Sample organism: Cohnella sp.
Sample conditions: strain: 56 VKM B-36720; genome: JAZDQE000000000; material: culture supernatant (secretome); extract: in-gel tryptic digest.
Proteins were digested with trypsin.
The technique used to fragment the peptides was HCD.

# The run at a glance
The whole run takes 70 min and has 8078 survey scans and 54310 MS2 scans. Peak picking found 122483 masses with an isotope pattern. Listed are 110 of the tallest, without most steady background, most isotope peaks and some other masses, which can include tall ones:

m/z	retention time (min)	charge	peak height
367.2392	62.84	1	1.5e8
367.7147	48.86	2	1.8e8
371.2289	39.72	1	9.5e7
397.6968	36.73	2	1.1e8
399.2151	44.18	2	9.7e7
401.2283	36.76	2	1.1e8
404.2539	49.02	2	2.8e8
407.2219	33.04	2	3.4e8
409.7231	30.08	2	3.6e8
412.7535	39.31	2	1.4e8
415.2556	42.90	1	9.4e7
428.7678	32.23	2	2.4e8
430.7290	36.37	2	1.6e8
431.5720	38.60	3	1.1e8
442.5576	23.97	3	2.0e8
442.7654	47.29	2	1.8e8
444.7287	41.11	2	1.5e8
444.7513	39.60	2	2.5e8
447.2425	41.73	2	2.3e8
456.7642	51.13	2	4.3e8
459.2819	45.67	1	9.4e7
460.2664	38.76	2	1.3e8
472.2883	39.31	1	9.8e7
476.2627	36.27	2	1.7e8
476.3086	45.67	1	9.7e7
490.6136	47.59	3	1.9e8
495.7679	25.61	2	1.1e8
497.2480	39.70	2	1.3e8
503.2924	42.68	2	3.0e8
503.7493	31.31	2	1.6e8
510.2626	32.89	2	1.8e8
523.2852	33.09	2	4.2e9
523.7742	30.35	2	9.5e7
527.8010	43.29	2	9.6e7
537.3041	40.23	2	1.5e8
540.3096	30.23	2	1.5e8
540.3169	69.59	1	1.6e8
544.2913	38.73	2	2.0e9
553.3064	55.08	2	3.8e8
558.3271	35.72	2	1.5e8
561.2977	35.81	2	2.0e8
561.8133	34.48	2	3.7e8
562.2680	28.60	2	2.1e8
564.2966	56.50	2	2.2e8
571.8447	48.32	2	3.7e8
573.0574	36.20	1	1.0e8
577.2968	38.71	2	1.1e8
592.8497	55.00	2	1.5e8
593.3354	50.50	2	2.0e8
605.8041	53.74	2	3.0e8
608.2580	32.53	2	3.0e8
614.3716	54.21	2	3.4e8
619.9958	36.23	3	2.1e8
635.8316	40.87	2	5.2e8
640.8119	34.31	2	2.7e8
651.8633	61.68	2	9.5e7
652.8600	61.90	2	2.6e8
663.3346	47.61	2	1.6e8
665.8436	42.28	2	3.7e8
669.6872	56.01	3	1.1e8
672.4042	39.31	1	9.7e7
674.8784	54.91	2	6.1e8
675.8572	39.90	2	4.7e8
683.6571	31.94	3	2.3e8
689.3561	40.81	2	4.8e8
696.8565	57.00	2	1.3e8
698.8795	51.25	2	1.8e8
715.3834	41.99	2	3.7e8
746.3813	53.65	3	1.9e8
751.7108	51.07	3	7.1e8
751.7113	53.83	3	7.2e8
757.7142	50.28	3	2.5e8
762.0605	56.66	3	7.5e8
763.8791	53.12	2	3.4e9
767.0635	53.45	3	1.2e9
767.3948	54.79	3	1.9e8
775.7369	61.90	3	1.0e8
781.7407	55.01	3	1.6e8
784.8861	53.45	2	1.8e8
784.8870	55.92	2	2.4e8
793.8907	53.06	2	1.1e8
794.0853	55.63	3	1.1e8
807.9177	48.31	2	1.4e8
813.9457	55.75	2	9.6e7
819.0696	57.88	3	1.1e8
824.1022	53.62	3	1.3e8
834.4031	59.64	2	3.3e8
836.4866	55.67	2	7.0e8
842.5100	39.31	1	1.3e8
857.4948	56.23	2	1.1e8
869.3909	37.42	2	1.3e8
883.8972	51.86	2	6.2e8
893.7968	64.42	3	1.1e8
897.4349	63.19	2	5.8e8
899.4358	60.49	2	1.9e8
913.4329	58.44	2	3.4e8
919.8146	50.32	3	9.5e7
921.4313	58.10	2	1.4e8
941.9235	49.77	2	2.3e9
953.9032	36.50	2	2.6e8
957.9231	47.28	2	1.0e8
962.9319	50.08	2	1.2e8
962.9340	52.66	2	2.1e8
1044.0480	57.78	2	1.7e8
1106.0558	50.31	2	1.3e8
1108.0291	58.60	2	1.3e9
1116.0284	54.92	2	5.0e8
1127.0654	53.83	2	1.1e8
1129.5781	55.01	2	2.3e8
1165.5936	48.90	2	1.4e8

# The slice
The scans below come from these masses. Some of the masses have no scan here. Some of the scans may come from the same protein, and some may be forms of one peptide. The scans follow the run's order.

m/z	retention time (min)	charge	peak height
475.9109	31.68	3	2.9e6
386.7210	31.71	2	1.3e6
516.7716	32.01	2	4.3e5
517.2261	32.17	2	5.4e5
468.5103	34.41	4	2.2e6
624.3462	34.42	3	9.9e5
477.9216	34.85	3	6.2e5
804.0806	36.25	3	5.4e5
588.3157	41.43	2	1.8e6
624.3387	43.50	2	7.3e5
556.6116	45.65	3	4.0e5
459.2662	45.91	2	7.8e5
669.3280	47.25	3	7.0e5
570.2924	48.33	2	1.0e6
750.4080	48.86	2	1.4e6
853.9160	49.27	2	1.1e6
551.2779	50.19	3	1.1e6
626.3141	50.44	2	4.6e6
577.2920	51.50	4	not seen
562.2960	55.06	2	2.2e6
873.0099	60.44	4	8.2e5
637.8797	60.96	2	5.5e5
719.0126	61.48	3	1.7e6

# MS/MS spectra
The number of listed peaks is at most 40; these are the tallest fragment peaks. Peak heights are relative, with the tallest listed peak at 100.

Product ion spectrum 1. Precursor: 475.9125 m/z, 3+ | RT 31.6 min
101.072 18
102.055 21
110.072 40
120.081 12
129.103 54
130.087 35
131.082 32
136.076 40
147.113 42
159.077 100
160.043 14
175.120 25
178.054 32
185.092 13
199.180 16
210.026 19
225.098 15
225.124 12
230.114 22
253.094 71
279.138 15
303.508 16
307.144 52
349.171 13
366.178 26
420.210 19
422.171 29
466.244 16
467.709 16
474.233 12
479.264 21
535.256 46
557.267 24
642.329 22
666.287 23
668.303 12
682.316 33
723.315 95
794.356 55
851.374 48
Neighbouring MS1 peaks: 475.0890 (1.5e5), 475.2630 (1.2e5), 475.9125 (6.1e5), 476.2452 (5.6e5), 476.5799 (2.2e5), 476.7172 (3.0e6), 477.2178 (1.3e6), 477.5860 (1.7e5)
Suggested sequence: DHIIISDPATGMR
Reliability: 50%
Protein: Spore coat protein GerQ (gerQ, A0ABT6TCC3, Cohnella hashimotonis), if the peptide is right
Fragment annotation:
immonium H 110.072
y1 175.120
a2 225.098
b2 253.094
b3 366.178
y9^2 474.233
b4 479.264
y5 535.256
Likely also present: TGAGMLDC[Carbamidomethyl]K/2 at m/z 476.72, with y1 147.113, b2 159.077, b3 230.114, y2 307.144, y3 422.171, y6 723.315, y7 794.356, y8 851.374

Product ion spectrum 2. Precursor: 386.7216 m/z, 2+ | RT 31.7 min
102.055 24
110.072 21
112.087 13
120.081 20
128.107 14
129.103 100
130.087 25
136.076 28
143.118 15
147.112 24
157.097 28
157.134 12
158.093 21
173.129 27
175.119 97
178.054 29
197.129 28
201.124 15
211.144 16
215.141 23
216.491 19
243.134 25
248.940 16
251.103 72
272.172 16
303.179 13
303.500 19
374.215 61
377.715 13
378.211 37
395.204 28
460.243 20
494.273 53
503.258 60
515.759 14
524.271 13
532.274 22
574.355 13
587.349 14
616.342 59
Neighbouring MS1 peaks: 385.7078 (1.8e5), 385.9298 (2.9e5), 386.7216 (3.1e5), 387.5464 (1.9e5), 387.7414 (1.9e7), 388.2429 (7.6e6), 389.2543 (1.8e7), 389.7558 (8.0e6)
Suggested sequence: GVLEAAGR
Reliability: 90%
Protein: Spore coat protein GerQ (gerQ, A0ABT6TCC3, Cohnella hashimotonis)
Fragment annotation:
immonium E 102.055
immonium R-NH3 112.087
a2 129.103
b2 157.097
y1-NH3 158.093
y1 175.119
internal-LE-CO 215.141
internal-LE 243.134
y3 303.179
y4 374.215
precursor-H2O^2 377.715
y5 503.258
y6 616.342

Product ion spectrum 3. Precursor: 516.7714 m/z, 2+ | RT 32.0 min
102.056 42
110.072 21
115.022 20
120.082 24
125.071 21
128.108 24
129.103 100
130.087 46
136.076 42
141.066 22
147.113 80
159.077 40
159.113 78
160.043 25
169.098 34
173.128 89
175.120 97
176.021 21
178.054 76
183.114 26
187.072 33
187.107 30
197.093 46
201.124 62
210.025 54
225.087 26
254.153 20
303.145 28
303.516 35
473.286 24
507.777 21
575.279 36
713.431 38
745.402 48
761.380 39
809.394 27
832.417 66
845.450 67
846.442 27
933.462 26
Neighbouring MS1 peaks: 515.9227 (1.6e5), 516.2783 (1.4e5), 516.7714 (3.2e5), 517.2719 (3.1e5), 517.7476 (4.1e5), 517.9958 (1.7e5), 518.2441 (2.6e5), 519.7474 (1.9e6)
Suggested sequence: VTASVDAVDR
Reliability: 95%
Protein: Alanine--tRNA ligase (alaS, A0ABT6TIS6, Cohnella hashimotonis)
Fragment annotation:
a2 173.128
y1 175.120
b2-H2O 183.114
b2 201.124
b3-H2O 254.153
y5 575.279
y7 761.380
y8 832.417
y9 933.462

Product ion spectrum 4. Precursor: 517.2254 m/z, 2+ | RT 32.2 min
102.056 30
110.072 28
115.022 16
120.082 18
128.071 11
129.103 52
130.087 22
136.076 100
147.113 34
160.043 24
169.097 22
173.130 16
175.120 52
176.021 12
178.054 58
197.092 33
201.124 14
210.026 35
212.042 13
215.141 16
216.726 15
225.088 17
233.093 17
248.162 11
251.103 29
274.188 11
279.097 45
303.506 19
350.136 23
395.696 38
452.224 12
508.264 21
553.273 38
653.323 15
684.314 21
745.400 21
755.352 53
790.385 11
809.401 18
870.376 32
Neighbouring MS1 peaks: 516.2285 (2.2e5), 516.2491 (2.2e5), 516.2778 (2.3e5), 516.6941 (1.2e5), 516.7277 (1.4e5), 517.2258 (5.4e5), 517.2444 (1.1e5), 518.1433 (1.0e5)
Suggested sequence: YDAMTYNR
Reliability: 99%
Protein: Aldo/keto reductase (KB449_29260, A0ABT6TQE8, Cohnella hashimotonis)
Fragment annotation:
immonium Y 136.076
y1 175.120
a2 251.103
b2 279.097
b3 350.136
y3 452.224
y4 553.273
y5 684.314
y6 755.352
y7 870.376

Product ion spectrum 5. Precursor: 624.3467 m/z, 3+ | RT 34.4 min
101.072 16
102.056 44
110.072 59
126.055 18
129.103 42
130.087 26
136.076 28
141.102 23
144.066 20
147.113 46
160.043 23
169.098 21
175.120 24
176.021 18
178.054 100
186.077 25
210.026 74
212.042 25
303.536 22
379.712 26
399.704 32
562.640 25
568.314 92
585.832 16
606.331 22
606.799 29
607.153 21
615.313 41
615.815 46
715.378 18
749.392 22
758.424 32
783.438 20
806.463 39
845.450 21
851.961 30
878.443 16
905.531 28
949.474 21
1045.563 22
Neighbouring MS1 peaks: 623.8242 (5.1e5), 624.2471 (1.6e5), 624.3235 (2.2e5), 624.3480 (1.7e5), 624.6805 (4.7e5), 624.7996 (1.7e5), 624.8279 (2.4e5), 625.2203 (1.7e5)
Suggested sequence: APHGQPLHQVTVTSGTLK
Reliability: 90%
Protein: Alanine--tRNA ligase (alaS, A0ABT6TIS6, Cohnella hashimotonis)
Fragment annotation:
immonium Q 101.072
immonium H 110.072
y1-H2O 129.103
y1-NH3 130.087
a2 141.102
y1 147.113
b2 169.098
y16^3 568.314
y11^2 585.832
y15^2 783.438
y8 806.463
y16^2 851.961
y9 905.531
b9-NH3 949.474

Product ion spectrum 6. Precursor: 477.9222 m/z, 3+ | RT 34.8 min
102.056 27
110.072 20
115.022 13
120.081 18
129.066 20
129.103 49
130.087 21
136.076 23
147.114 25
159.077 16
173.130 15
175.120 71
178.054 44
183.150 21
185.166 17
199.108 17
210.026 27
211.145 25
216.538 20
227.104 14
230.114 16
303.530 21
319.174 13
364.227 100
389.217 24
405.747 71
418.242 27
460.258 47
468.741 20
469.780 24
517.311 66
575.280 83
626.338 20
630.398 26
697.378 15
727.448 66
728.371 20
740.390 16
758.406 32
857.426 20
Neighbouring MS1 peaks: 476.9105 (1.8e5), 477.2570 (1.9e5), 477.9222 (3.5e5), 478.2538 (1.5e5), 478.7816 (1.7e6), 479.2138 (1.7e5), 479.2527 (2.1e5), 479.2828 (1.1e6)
Suggested sequence: VGDKVTASVDAVDR
Reliability: 90%
Protein: Alanine--tRNA ligase (alaS, A0ABT6TIS6, Cohnella hashimotonis)
Fragment annotation:
a2 129.103
y1 175.120
y3 389.217
y4 460.258
y5 575.280
b8-H2O 740.390
b8 758.406

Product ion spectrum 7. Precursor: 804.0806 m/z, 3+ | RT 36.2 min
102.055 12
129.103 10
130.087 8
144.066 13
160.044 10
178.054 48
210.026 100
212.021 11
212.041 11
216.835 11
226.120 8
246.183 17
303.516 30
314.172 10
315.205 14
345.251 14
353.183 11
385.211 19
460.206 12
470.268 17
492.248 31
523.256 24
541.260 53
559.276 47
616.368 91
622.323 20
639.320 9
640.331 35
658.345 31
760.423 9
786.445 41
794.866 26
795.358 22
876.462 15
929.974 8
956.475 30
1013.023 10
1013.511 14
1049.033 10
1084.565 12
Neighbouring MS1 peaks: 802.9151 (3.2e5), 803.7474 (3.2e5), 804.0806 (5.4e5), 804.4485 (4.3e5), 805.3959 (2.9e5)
Suggested sequence: ELAAIC[Carbamidomethyl]GGGGGGKPELAQAGGKDPAK as its M+1 isotope
Reliability: 60%
Protein: Alanine--tRNA ligase (alaS, A0ABT6TIS6, Cohnella hashimotonis), if the peptide is right
Fragment annotation:
a1 102.055
y1-H2O 129.103
y1-NH3 130.087
b3 314.172
y3 315.205
b4 385.211
y20^2 876.462
y21^2 956.475
y22^2 1013.023

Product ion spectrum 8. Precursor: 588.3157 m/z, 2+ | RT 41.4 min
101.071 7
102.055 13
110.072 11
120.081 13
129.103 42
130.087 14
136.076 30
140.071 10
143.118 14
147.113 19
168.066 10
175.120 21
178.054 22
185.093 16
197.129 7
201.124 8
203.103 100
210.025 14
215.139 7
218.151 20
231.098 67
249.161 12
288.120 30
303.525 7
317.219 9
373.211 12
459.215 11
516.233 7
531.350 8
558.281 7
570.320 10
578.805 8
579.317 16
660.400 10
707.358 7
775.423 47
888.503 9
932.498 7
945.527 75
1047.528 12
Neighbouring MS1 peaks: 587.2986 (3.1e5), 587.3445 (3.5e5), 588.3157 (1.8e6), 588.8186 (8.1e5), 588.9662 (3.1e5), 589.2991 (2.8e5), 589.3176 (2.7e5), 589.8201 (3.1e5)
Suggested sequence: SE[Methyl]GIDETLVAK
Reliability: 85%
Protein: Aldo/keto reductase (KB449_29260, A0ABT6TQE8, Cohnella hashimotonis)
Fragment annotation:
immonium E 102.055
y1-H2O 129.103
y1-NH3 130.087
y1 147.113
internal-TL-H2O 197.129
y2-NH3 201.124
a2 203.103
internal-TL 215.139
y2 218.151
b2 231.098
b3 288.120
y3 317.219
b5 516.233
y5 531.350
y6 660.400
y7 775.423
y8 888.503
y9 945.527

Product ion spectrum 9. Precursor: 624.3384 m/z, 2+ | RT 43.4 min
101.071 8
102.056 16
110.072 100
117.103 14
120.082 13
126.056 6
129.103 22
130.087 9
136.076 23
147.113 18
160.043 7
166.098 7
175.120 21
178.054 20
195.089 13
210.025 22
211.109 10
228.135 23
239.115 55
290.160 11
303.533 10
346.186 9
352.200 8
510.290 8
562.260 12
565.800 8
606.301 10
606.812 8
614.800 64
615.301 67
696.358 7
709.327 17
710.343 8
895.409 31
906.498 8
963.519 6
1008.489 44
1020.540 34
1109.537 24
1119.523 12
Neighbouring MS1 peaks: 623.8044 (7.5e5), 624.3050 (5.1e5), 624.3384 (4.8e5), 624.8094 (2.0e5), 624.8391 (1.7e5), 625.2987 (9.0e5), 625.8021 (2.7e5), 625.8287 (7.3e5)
Suggested sequence: VQGGPLADYTVK
Reliability: 99%
Protein: Alanine--tRNA ligase (alaS, A0ABT6TIS6, Cohnella hashimotonis)
Fragment annotation:
immonium Q 101.071
y1-H2O 129.103
y1-NH3 130.087
immonium Y 136.076
y1 147.113
b2-NH3 211.109
b2 228.135
y4 510.290
y11-H2O^2 565.800
y6 696.358
y8 906.498
y9 963.519
y10 1020.540

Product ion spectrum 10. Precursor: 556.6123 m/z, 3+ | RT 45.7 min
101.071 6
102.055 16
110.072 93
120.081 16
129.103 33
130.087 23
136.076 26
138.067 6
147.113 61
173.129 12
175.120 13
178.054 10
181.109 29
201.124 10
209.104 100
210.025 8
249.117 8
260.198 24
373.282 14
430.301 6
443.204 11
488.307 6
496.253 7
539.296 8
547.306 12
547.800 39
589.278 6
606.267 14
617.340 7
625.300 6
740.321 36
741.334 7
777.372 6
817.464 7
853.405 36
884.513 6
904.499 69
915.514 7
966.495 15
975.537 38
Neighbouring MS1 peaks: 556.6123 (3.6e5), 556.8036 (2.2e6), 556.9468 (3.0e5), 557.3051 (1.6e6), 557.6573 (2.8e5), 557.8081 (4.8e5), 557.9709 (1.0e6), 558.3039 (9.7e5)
Suggested sequence: HAYAYM[Oxidation]DEQIGLLK
Reliability: 99%
Protein: Alanine--tRNA ligase (alaS, A0ABT6TIS6, Cohnella hashimotonis)
Fragment annotation:
immonium Q 101.071
immonium E 102.055
immonium H 110.072
y1-H2O 129.103
y1-NH3 130.087
immonium Y 136.076
y1 147.113
a2 181.109
b2 209.104
y2 260.198
y3 373.282
y4 430.301
b4 443.204
b5 606.267
y8 915.514

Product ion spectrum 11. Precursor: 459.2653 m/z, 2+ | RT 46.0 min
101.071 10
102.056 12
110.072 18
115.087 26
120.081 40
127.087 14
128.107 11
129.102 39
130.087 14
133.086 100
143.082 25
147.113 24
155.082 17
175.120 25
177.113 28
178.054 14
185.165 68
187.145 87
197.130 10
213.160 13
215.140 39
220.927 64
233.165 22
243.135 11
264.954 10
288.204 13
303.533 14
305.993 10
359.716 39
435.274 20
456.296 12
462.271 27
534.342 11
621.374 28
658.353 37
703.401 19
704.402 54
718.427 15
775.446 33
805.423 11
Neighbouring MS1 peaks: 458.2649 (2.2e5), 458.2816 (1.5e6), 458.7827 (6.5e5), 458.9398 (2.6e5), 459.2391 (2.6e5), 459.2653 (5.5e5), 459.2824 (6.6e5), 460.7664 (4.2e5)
Suggested sequence: AAGPSVFLR
Reliability: 99%
Protein: Aldo/keto reductase (KB449_29260, A0ABT6TQE8, Cohnella hashimotonis)
Fragment annotation:
a2 115.087
immonium F 120.081
b2 143.082
y1 175.120
y2 288.204
y6^2 359.716
y3 435.274
y4 534.342
y5 621.374
y6 718.427
y7 775.446

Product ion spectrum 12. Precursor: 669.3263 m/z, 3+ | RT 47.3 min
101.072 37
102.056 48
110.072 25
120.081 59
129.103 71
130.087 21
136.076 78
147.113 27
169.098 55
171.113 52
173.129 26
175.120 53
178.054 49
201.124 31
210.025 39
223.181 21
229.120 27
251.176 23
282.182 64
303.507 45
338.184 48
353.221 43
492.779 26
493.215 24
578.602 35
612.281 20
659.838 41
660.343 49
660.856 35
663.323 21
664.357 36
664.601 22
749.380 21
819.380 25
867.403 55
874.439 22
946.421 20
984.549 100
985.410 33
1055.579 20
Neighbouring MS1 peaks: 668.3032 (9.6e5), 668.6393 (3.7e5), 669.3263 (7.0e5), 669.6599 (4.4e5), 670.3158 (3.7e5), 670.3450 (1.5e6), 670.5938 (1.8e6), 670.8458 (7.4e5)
Suggested sequence: LGTPC[Carbamidomethyl]LIHQPNYSMMSR as its M+1 isotope
Reliability: 65%
Protein: Aldo/keto reductase (KB449_29260, A0ABT6TQE8, Cohnella hashimotonis), if the peptide is right
Fragment annotation:
immonium Q 101.072
immonium H 110.072
immonium Y 136.076
b2 171.113
y1 175.120
y8^2 493.215
y14^3 578.602
precursor-NH3^3 663.323
internal-PC[Carbamidomethyl]LIHQ 749.380
y14^2 867.403
y16^2 946.421
y8 985.410

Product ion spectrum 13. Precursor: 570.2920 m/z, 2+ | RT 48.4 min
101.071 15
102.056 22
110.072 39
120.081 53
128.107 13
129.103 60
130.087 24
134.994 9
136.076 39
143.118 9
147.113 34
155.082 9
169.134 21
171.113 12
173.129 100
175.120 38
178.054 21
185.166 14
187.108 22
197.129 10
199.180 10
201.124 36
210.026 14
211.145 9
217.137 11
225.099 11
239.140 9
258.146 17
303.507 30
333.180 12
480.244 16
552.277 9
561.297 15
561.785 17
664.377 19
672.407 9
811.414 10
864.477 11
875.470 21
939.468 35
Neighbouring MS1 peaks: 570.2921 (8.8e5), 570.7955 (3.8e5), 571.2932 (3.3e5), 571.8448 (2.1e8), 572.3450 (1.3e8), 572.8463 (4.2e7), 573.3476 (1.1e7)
Suggested sequence: SLGAM[Oxidation]ALFGEK
Reliability: 99%
Protein: Alanine--tRNA ligase (alaS, A0ABT6TIS6, Cohnella hashimotonis)
Fragment annotation:
immonium E 102.056
immonium F 120.081
y1-H2O 129.103
y1-NH3 130.087
internal-LG-CO 143.118
y1 147.113
internal-LG 171.113
a2 173.129
b2 201.124
b3 258.146
y3 333.180
y4 480.244
precursor-H2O^2 561.297
precursor-NH3^2 561.785
y6 664.377
y7 811.414
y9-CH4SO 875.470
y9 939.468

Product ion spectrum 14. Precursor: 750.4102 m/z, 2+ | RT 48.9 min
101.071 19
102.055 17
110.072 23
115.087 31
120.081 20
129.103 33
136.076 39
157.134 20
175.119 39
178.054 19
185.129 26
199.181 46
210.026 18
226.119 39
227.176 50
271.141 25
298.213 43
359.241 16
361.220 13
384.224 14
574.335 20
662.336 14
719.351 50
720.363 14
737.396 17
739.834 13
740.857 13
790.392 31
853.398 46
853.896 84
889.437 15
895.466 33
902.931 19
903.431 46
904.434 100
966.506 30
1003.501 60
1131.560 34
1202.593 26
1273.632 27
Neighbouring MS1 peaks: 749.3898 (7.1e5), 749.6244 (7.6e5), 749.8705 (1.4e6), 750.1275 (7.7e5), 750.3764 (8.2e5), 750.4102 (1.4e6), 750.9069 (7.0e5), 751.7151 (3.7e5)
Suggested sequence: LLAAQVNAGGMDALR
Reliability: 99%
Protein: a variant or close relative of Alanine--tRNA ligase (alaS, A0ABT6TIS6, Cohnella hashimotonis)
Fragment annotation:
immonium Q 101.071
internal-LA-CO 157.134
y1 175.119
internal-LA 185.129
a2 199.181
b2 227.176
internal-AAQ 271.141
b3 298.213
y3 359.241
internal-LAAQ 384.224
y6 662.336
y7 719.351
y8 790.392
y9 904.434
y10 1003.501
y11 1131.560
y12 1202.593
y13 1273.632

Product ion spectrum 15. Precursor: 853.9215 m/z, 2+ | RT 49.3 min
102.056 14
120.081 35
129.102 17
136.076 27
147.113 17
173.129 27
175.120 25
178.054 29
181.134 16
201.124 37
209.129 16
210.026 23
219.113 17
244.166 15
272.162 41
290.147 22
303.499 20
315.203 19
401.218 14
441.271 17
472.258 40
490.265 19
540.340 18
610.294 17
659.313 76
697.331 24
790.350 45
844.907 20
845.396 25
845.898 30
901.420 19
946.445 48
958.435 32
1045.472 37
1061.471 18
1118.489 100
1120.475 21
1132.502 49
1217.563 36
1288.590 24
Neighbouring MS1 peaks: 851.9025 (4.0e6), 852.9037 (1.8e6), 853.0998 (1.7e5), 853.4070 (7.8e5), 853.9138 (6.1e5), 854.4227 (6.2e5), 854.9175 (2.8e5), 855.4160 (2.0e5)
Suggested sequence: TVAFAVGDGVMPSNEGR
Reliability: 90%
Protein: Alanine--tRNA ligase (alaS, A0ABT6TIS6, Cohnella hashimotonis)
Fragment annotation:
immonium E 102.056
immonium F 120.081
a2 173.129
y1 175.120
b2 201.124
internal-AF 219.113
a3 244.166
b3 272.162
b4-H2O 401.218
b5-H2O 472.258
b5 490.265
y6 659.313
y7 790.350
precursor-H2O^2 844.907
precursor-NH3^2 845.396
precursor-NH3^2 iso1 845.898
y9 946.445
y10 1061.471
y11 1118.489
y12 1217.563
y13 1288.590
Likely also present: GSLGGGFSSGGFSGGSFSR/2 at m/z 854.39, with y6 610.294, y7 697.331, y9 901.420, y10 958.435, y11 1045.472, y12 1132.502

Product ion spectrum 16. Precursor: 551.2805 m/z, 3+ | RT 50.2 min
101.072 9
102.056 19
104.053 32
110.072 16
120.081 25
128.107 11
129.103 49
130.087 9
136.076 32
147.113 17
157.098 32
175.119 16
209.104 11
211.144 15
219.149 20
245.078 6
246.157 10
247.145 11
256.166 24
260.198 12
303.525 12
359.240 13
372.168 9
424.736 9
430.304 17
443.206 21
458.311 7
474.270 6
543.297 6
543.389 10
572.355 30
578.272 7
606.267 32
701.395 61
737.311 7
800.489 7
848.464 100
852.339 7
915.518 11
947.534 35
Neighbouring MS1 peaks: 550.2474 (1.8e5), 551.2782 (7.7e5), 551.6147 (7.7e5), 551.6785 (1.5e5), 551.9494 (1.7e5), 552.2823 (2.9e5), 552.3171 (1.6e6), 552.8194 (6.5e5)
Against scan 10, this peptide measures about 16.00 Da lighter. The peaks in common include that scan's b2, b4, b5, y1, y2, y4 and y8.
Suggested sequence: HAYAYMDEQIGLLK
Reliability: 99%
Protein: Alanine--tRNA ligase (alaS, A0ABT6TIS6, Cohnella hashimotonis)
Fragment annotation:
immonium Q 101.072
immonium E 102.056
immonium M 104.053
immonium H 110.072
y1-H2O 129.103
y1-NH3 130.087
immonium Y 136.076
y1 147.113
b2 209.104
y2 260.198
b3 372.168
y4 430.304
b4 443.206
y5 543.389
a5 578.272
b5 606.267
b6 737.311
y7 800.489
b7 852.339
y8 915.518

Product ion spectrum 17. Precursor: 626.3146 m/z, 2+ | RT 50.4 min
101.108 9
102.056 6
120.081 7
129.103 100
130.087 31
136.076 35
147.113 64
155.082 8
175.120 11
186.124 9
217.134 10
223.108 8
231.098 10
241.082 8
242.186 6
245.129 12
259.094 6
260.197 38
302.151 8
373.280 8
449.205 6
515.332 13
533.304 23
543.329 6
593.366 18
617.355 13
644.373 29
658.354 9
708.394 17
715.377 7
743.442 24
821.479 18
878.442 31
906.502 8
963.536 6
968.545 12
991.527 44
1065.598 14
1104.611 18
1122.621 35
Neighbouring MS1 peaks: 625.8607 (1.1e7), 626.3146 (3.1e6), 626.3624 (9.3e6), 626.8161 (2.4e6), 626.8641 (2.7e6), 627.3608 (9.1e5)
Suggested sequence: EESYVENILR
Reliability: 99%
Protein: Spore coat protein GerQ (gerQ, A0ABT6TCC3, Cohnella hashimotonis)
Fragment annotation:
a1 102.056
immonium Y 136.076
y1 175.120
a2 231.098
b2-H2O 241.082
b2 259.094
y4 515.332
y5 644.373
y6 743.442
y7 906.502
Likely also present: KGPFIDGYLLK/2 at m/z 625.86, with y1 147.113, b2 186.124, y2 260.197, y3 373.280, b5 543.329, y5 593.366, b6 658.354, y6 708.394, b7 715.377, y7 821.479, b8 878.442, y8 968.545, b9 991.527, y9 1065.598, b10 1104.611, y10 1122.621

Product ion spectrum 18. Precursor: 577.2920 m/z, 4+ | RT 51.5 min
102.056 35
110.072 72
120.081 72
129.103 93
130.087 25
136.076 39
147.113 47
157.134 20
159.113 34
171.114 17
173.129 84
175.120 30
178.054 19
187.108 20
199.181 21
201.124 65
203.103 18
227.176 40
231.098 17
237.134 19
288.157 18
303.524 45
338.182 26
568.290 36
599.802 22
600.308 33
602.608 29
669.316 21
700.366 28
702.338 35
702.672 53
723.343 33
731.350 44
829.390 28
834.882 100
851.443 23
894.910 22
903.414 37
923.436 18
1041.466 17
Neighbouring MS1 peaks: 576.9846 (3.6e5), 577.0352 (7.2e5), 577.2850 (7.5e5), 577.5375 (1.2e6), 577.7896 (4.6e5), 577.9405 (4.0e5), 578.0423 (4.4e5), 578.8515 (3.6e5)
Suggested sequence: LSVTVHPEDEEAFKFWNEK as its M+1 isotope
Reliability: 90%
Protein: Alanine--tRNA ligase (alaS, A0ABT6TIS6, Cohnella hashimotonis)
Fragment annotation:
immonium E 102.056
immonium H 110.072
immonium F 120.081
y1-H2O 129.103
y1-NH3 130.087
y1 147.113
internal-SV-CO 159.113
a2 173.129
internal-SV 187.108
b2 201.124
internal-VH 237.134
internal-SVT 288.157
internal-TVH 338.182
y9^2 599.802
y9^2 iso1 600.308
y14^3 602.608
y16^3 669.316
y17^3 702.338
y17^3 iso1 702.672
y5 723.343
y18^3 731.350
y13^2 834.882
y6 851.443
y14^2 903.414

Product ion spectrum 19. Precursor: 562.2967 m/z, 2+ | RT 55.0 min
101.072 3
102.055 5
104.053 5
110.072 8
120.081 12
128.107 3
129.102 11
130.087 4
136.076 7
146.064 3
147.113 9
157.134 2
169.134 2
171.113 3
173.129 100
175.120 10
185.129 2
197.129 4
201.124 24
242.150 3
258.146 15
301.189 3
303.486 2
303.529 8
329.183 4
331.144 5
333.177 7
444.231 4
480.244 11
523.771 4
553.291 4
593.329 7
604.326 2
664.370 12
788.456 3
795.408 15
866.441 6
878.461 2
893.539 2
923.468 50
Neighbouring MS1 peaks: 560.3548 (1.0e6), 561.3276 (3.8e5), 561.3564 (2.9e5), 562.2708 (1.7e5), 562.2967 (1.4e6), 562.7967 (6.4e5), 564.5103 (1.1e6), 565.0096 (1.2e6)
Compared with scan 13, the neutral mass is about 15.99 Da lighter. Shared peaks include scan 13's b2, b3, y1, y3, y4 and y6. Shifted by that mass: scan 13's y7 to 795.408, y9 to 923.468.
Suggested sequence: SLGAMALFGEK
Reliability: 99%
Protein: Alanine--tRNA ligase (alaS, A0ABT6TIS6, Cohnella hashimotonis)
Fragment annotation:
immonium E 102.055
immonium M 104.053
immonium F 120.081
y1-H2O 129.102
y1-NH3 130.087
y1 147.113
internal-AL-CO 157.134
internal-LG 171.113
a2 173.129
internal-AL 185.129
b2 201.124
internal-LGA 242.150
b3 258.146
a4 301.189
b4 329.183
internal-GAMA 331.144
y3 333.177
y4 480.244
precursor-H2O^2 553.291
y5 593.329
y6 664.370
y7 795.408
y8 866.441
y9 923.468

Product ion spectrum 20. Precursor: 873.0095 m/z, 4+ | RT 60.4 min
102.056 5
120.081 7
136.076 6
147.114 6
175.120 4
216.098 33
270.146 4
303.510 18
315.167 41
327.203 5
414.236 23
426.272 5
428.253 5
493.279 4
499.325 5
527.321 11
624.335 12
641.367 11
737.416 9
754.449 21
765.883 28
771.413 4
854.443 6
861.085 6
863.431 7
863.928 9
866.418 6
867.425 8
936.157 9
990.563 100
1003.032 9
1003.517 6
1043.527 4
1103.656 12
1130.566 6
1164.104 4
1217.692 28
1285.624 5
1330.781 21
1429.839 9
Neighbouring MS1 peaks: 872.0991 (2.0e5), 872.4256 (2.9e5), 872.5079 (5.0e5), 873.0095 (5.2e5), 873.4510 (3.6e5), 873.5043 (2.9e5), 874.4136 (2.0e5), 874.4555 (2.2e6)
Suggested sequence: no confident match

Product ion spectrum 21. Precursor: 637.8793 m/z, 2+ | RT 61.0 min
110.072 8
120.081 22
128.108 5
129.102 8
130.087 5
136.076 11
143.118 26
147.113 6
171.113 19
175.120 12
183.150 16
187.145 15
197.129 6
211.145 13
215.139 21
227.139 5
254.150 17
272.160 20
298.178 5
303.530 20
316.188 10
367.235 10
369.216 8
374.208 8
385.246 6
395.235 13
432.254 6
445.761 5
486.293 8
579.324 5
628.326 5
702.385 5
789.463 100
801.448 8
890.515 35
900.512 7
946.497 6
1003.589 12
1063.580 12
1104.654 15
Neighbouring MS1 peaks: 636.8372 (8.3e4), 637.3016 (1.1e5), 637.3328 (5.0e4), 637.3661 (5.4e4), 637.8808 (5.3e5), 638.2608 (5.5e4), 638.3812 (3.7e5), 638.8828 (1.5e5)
Suggested sequence: IGTINLFDLIR
Reliability: 65%
Protein: AraC family transcriptional regulator (KB449_18970, A0ABT6TMK4, Cohnella hashimotonis), if the peptide is right
Fragment annotation:
immonium F 120.081
a2 143.118
b2 171.113
y1 175.120
b3-H2O 254.150
b3 272.160
b4-H2O 367.235
b4 385.246
y7^2 445.761
y7 890.515
y8 1003.589
y9 1104.654

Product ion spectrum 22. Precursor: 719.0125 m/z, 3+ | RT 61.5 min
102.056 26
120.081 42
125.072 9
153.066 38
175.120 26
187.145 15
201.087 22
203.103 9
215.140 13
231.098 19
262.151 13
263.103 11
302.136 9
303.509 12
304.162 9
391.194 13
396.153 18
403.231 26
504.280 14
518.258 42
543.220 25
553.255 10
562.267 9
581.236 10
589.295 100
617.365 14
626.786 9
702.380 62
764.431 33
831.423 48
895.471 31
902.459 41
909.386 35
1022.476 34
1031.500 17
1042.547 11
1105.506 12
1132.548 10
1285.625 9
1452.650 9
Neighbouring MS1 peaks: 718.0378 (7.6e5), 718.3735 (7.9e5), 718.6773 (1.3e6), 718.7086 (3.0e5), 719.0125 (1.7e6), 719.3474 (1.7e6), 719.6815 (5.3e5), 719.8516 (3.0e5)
Suggested sequence: FDFSHFGAITEAELADVER as its M+1 isotope
Reliability: 99%
Protein: Alanine--tRNA ligase (alaS, A0ABT6TIS6, Cohnella hashimotonis)
Fragment annotation:
immonium E 102.056
immonium F 120.081
y1 175.120
internal-IT-CO 187.145
internal-EA 201.087
internal-TE-CO 203.103
internal-IT 215.140
internal-TE 231.098
b2 263.103
internal-TEA 302.136
y2 304.162
y3 403.231
y4 518.258
b10-H2O^2 553.255
b10^2 562.267
y5 589.295
b11^2 626.786
y6 702.380
y7 831.423
y8 902.459
b8 909.386
b9 1022.476
y9 1031.500
b10-H2O 1105.506
y10 1132.548
b13 1452.650

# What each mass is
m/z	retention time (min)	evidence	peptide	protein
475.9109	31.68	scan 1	DHIIISDPATGMR (uncertain)	gerQ, if the peptide is right
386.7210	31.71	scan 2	GVLEAAGR	gerQ
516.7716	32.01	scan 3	VTASVDAVDR	alaS
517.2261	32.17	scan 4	YDAMTYNR	Aldo/keto reductase (A0ABT6TQE8)
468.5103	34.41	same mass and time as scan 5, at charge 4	APHGQPLHQVTVTSGTLK	alaS
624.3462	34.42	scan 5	APHGQPLHQVTVTSGTLK	alaS
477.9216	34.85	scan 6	VGDKVTASVDAVDR	alaS
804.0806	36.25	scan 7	ELAAIC[Carbamidomethyl]GGGGGGKPELAQAGGKDPAK as its M+1 isotope (uncertain)	alaS, if the peptide is right
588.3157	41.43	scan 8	SE[Methyl]GIDETLVAK	Aldo/keto reductase (A0ABT6TQE8)
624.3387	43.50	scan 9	VQGGPLADYTVK	alaS
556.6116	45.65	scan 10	HAYAYM[Oxidation]DEQIGLLK	alaS
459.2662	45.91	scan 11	AAGPSVFLR	Aldo/keto reductase (A0ABT6TQE8)
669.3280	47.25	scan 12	LGTPC[Carbamidomethyl]LIHQPNYSMMSR as its M+1 isotope (uncertain)	Aldo/keto reductase (A0ABT6TQE8), if the peptide is right
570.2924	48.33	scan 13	SLGAM[Oxidation]ALFGEK	alaS
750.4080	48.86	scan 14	LLAAQVNAGGMDALR	a variant or close relative of alaS
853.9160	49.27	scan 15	TVAFAVGDGVMPSNEGR	alaS
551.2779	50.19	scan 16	HAYAYMDEQIGLLK	alaS
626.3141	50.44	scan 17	EESYVENILR	gerQ
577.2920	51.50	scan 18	LSVTVHPEDEEAFKFWNEK as its M+1 isotope	alaS
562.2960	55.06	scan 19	SLGAMALFGEK	alaS
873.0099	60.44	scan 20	unknown	-
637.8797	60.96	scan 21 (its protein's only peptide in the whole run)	IGTINLFDLIR (uncertain)	AraC family transcriptional regulator (A0ABT6TMK4), if the peptide is right (rests on one peptide)
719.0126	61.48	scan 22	FDFSHFGAITEAELADVER as its M+1 isotope	alaS

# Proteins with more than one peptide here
- Scans 2 and 17: 2 peptides of Spore coat protein GerQ (gerQ, A0ABT6TCC3, Cohnella hashimotonis). These scans cover residues 72-81 and 107-114 of its 160 residues. Scan 1 may belong here too.
- Scans 3, 5, 6, 9, 10, 13, 14, 15, 16, 18, 19 and 22: 10 peptides of Alanine--tRNA ligase (alaS, A0ABT6TIS6, Cohnella hashimotonis) or of its close relatives. Scan 7 may belong here too.
- Scans 4, 8 and 11: 3 peptides of Aldo/keto reductase (KB449_29260, A0ABT6TQE8, Cohnella hashimotonis). These scans cover residues 10-17 and 243-262 of its 329 residues. Scan 12 may belong here too.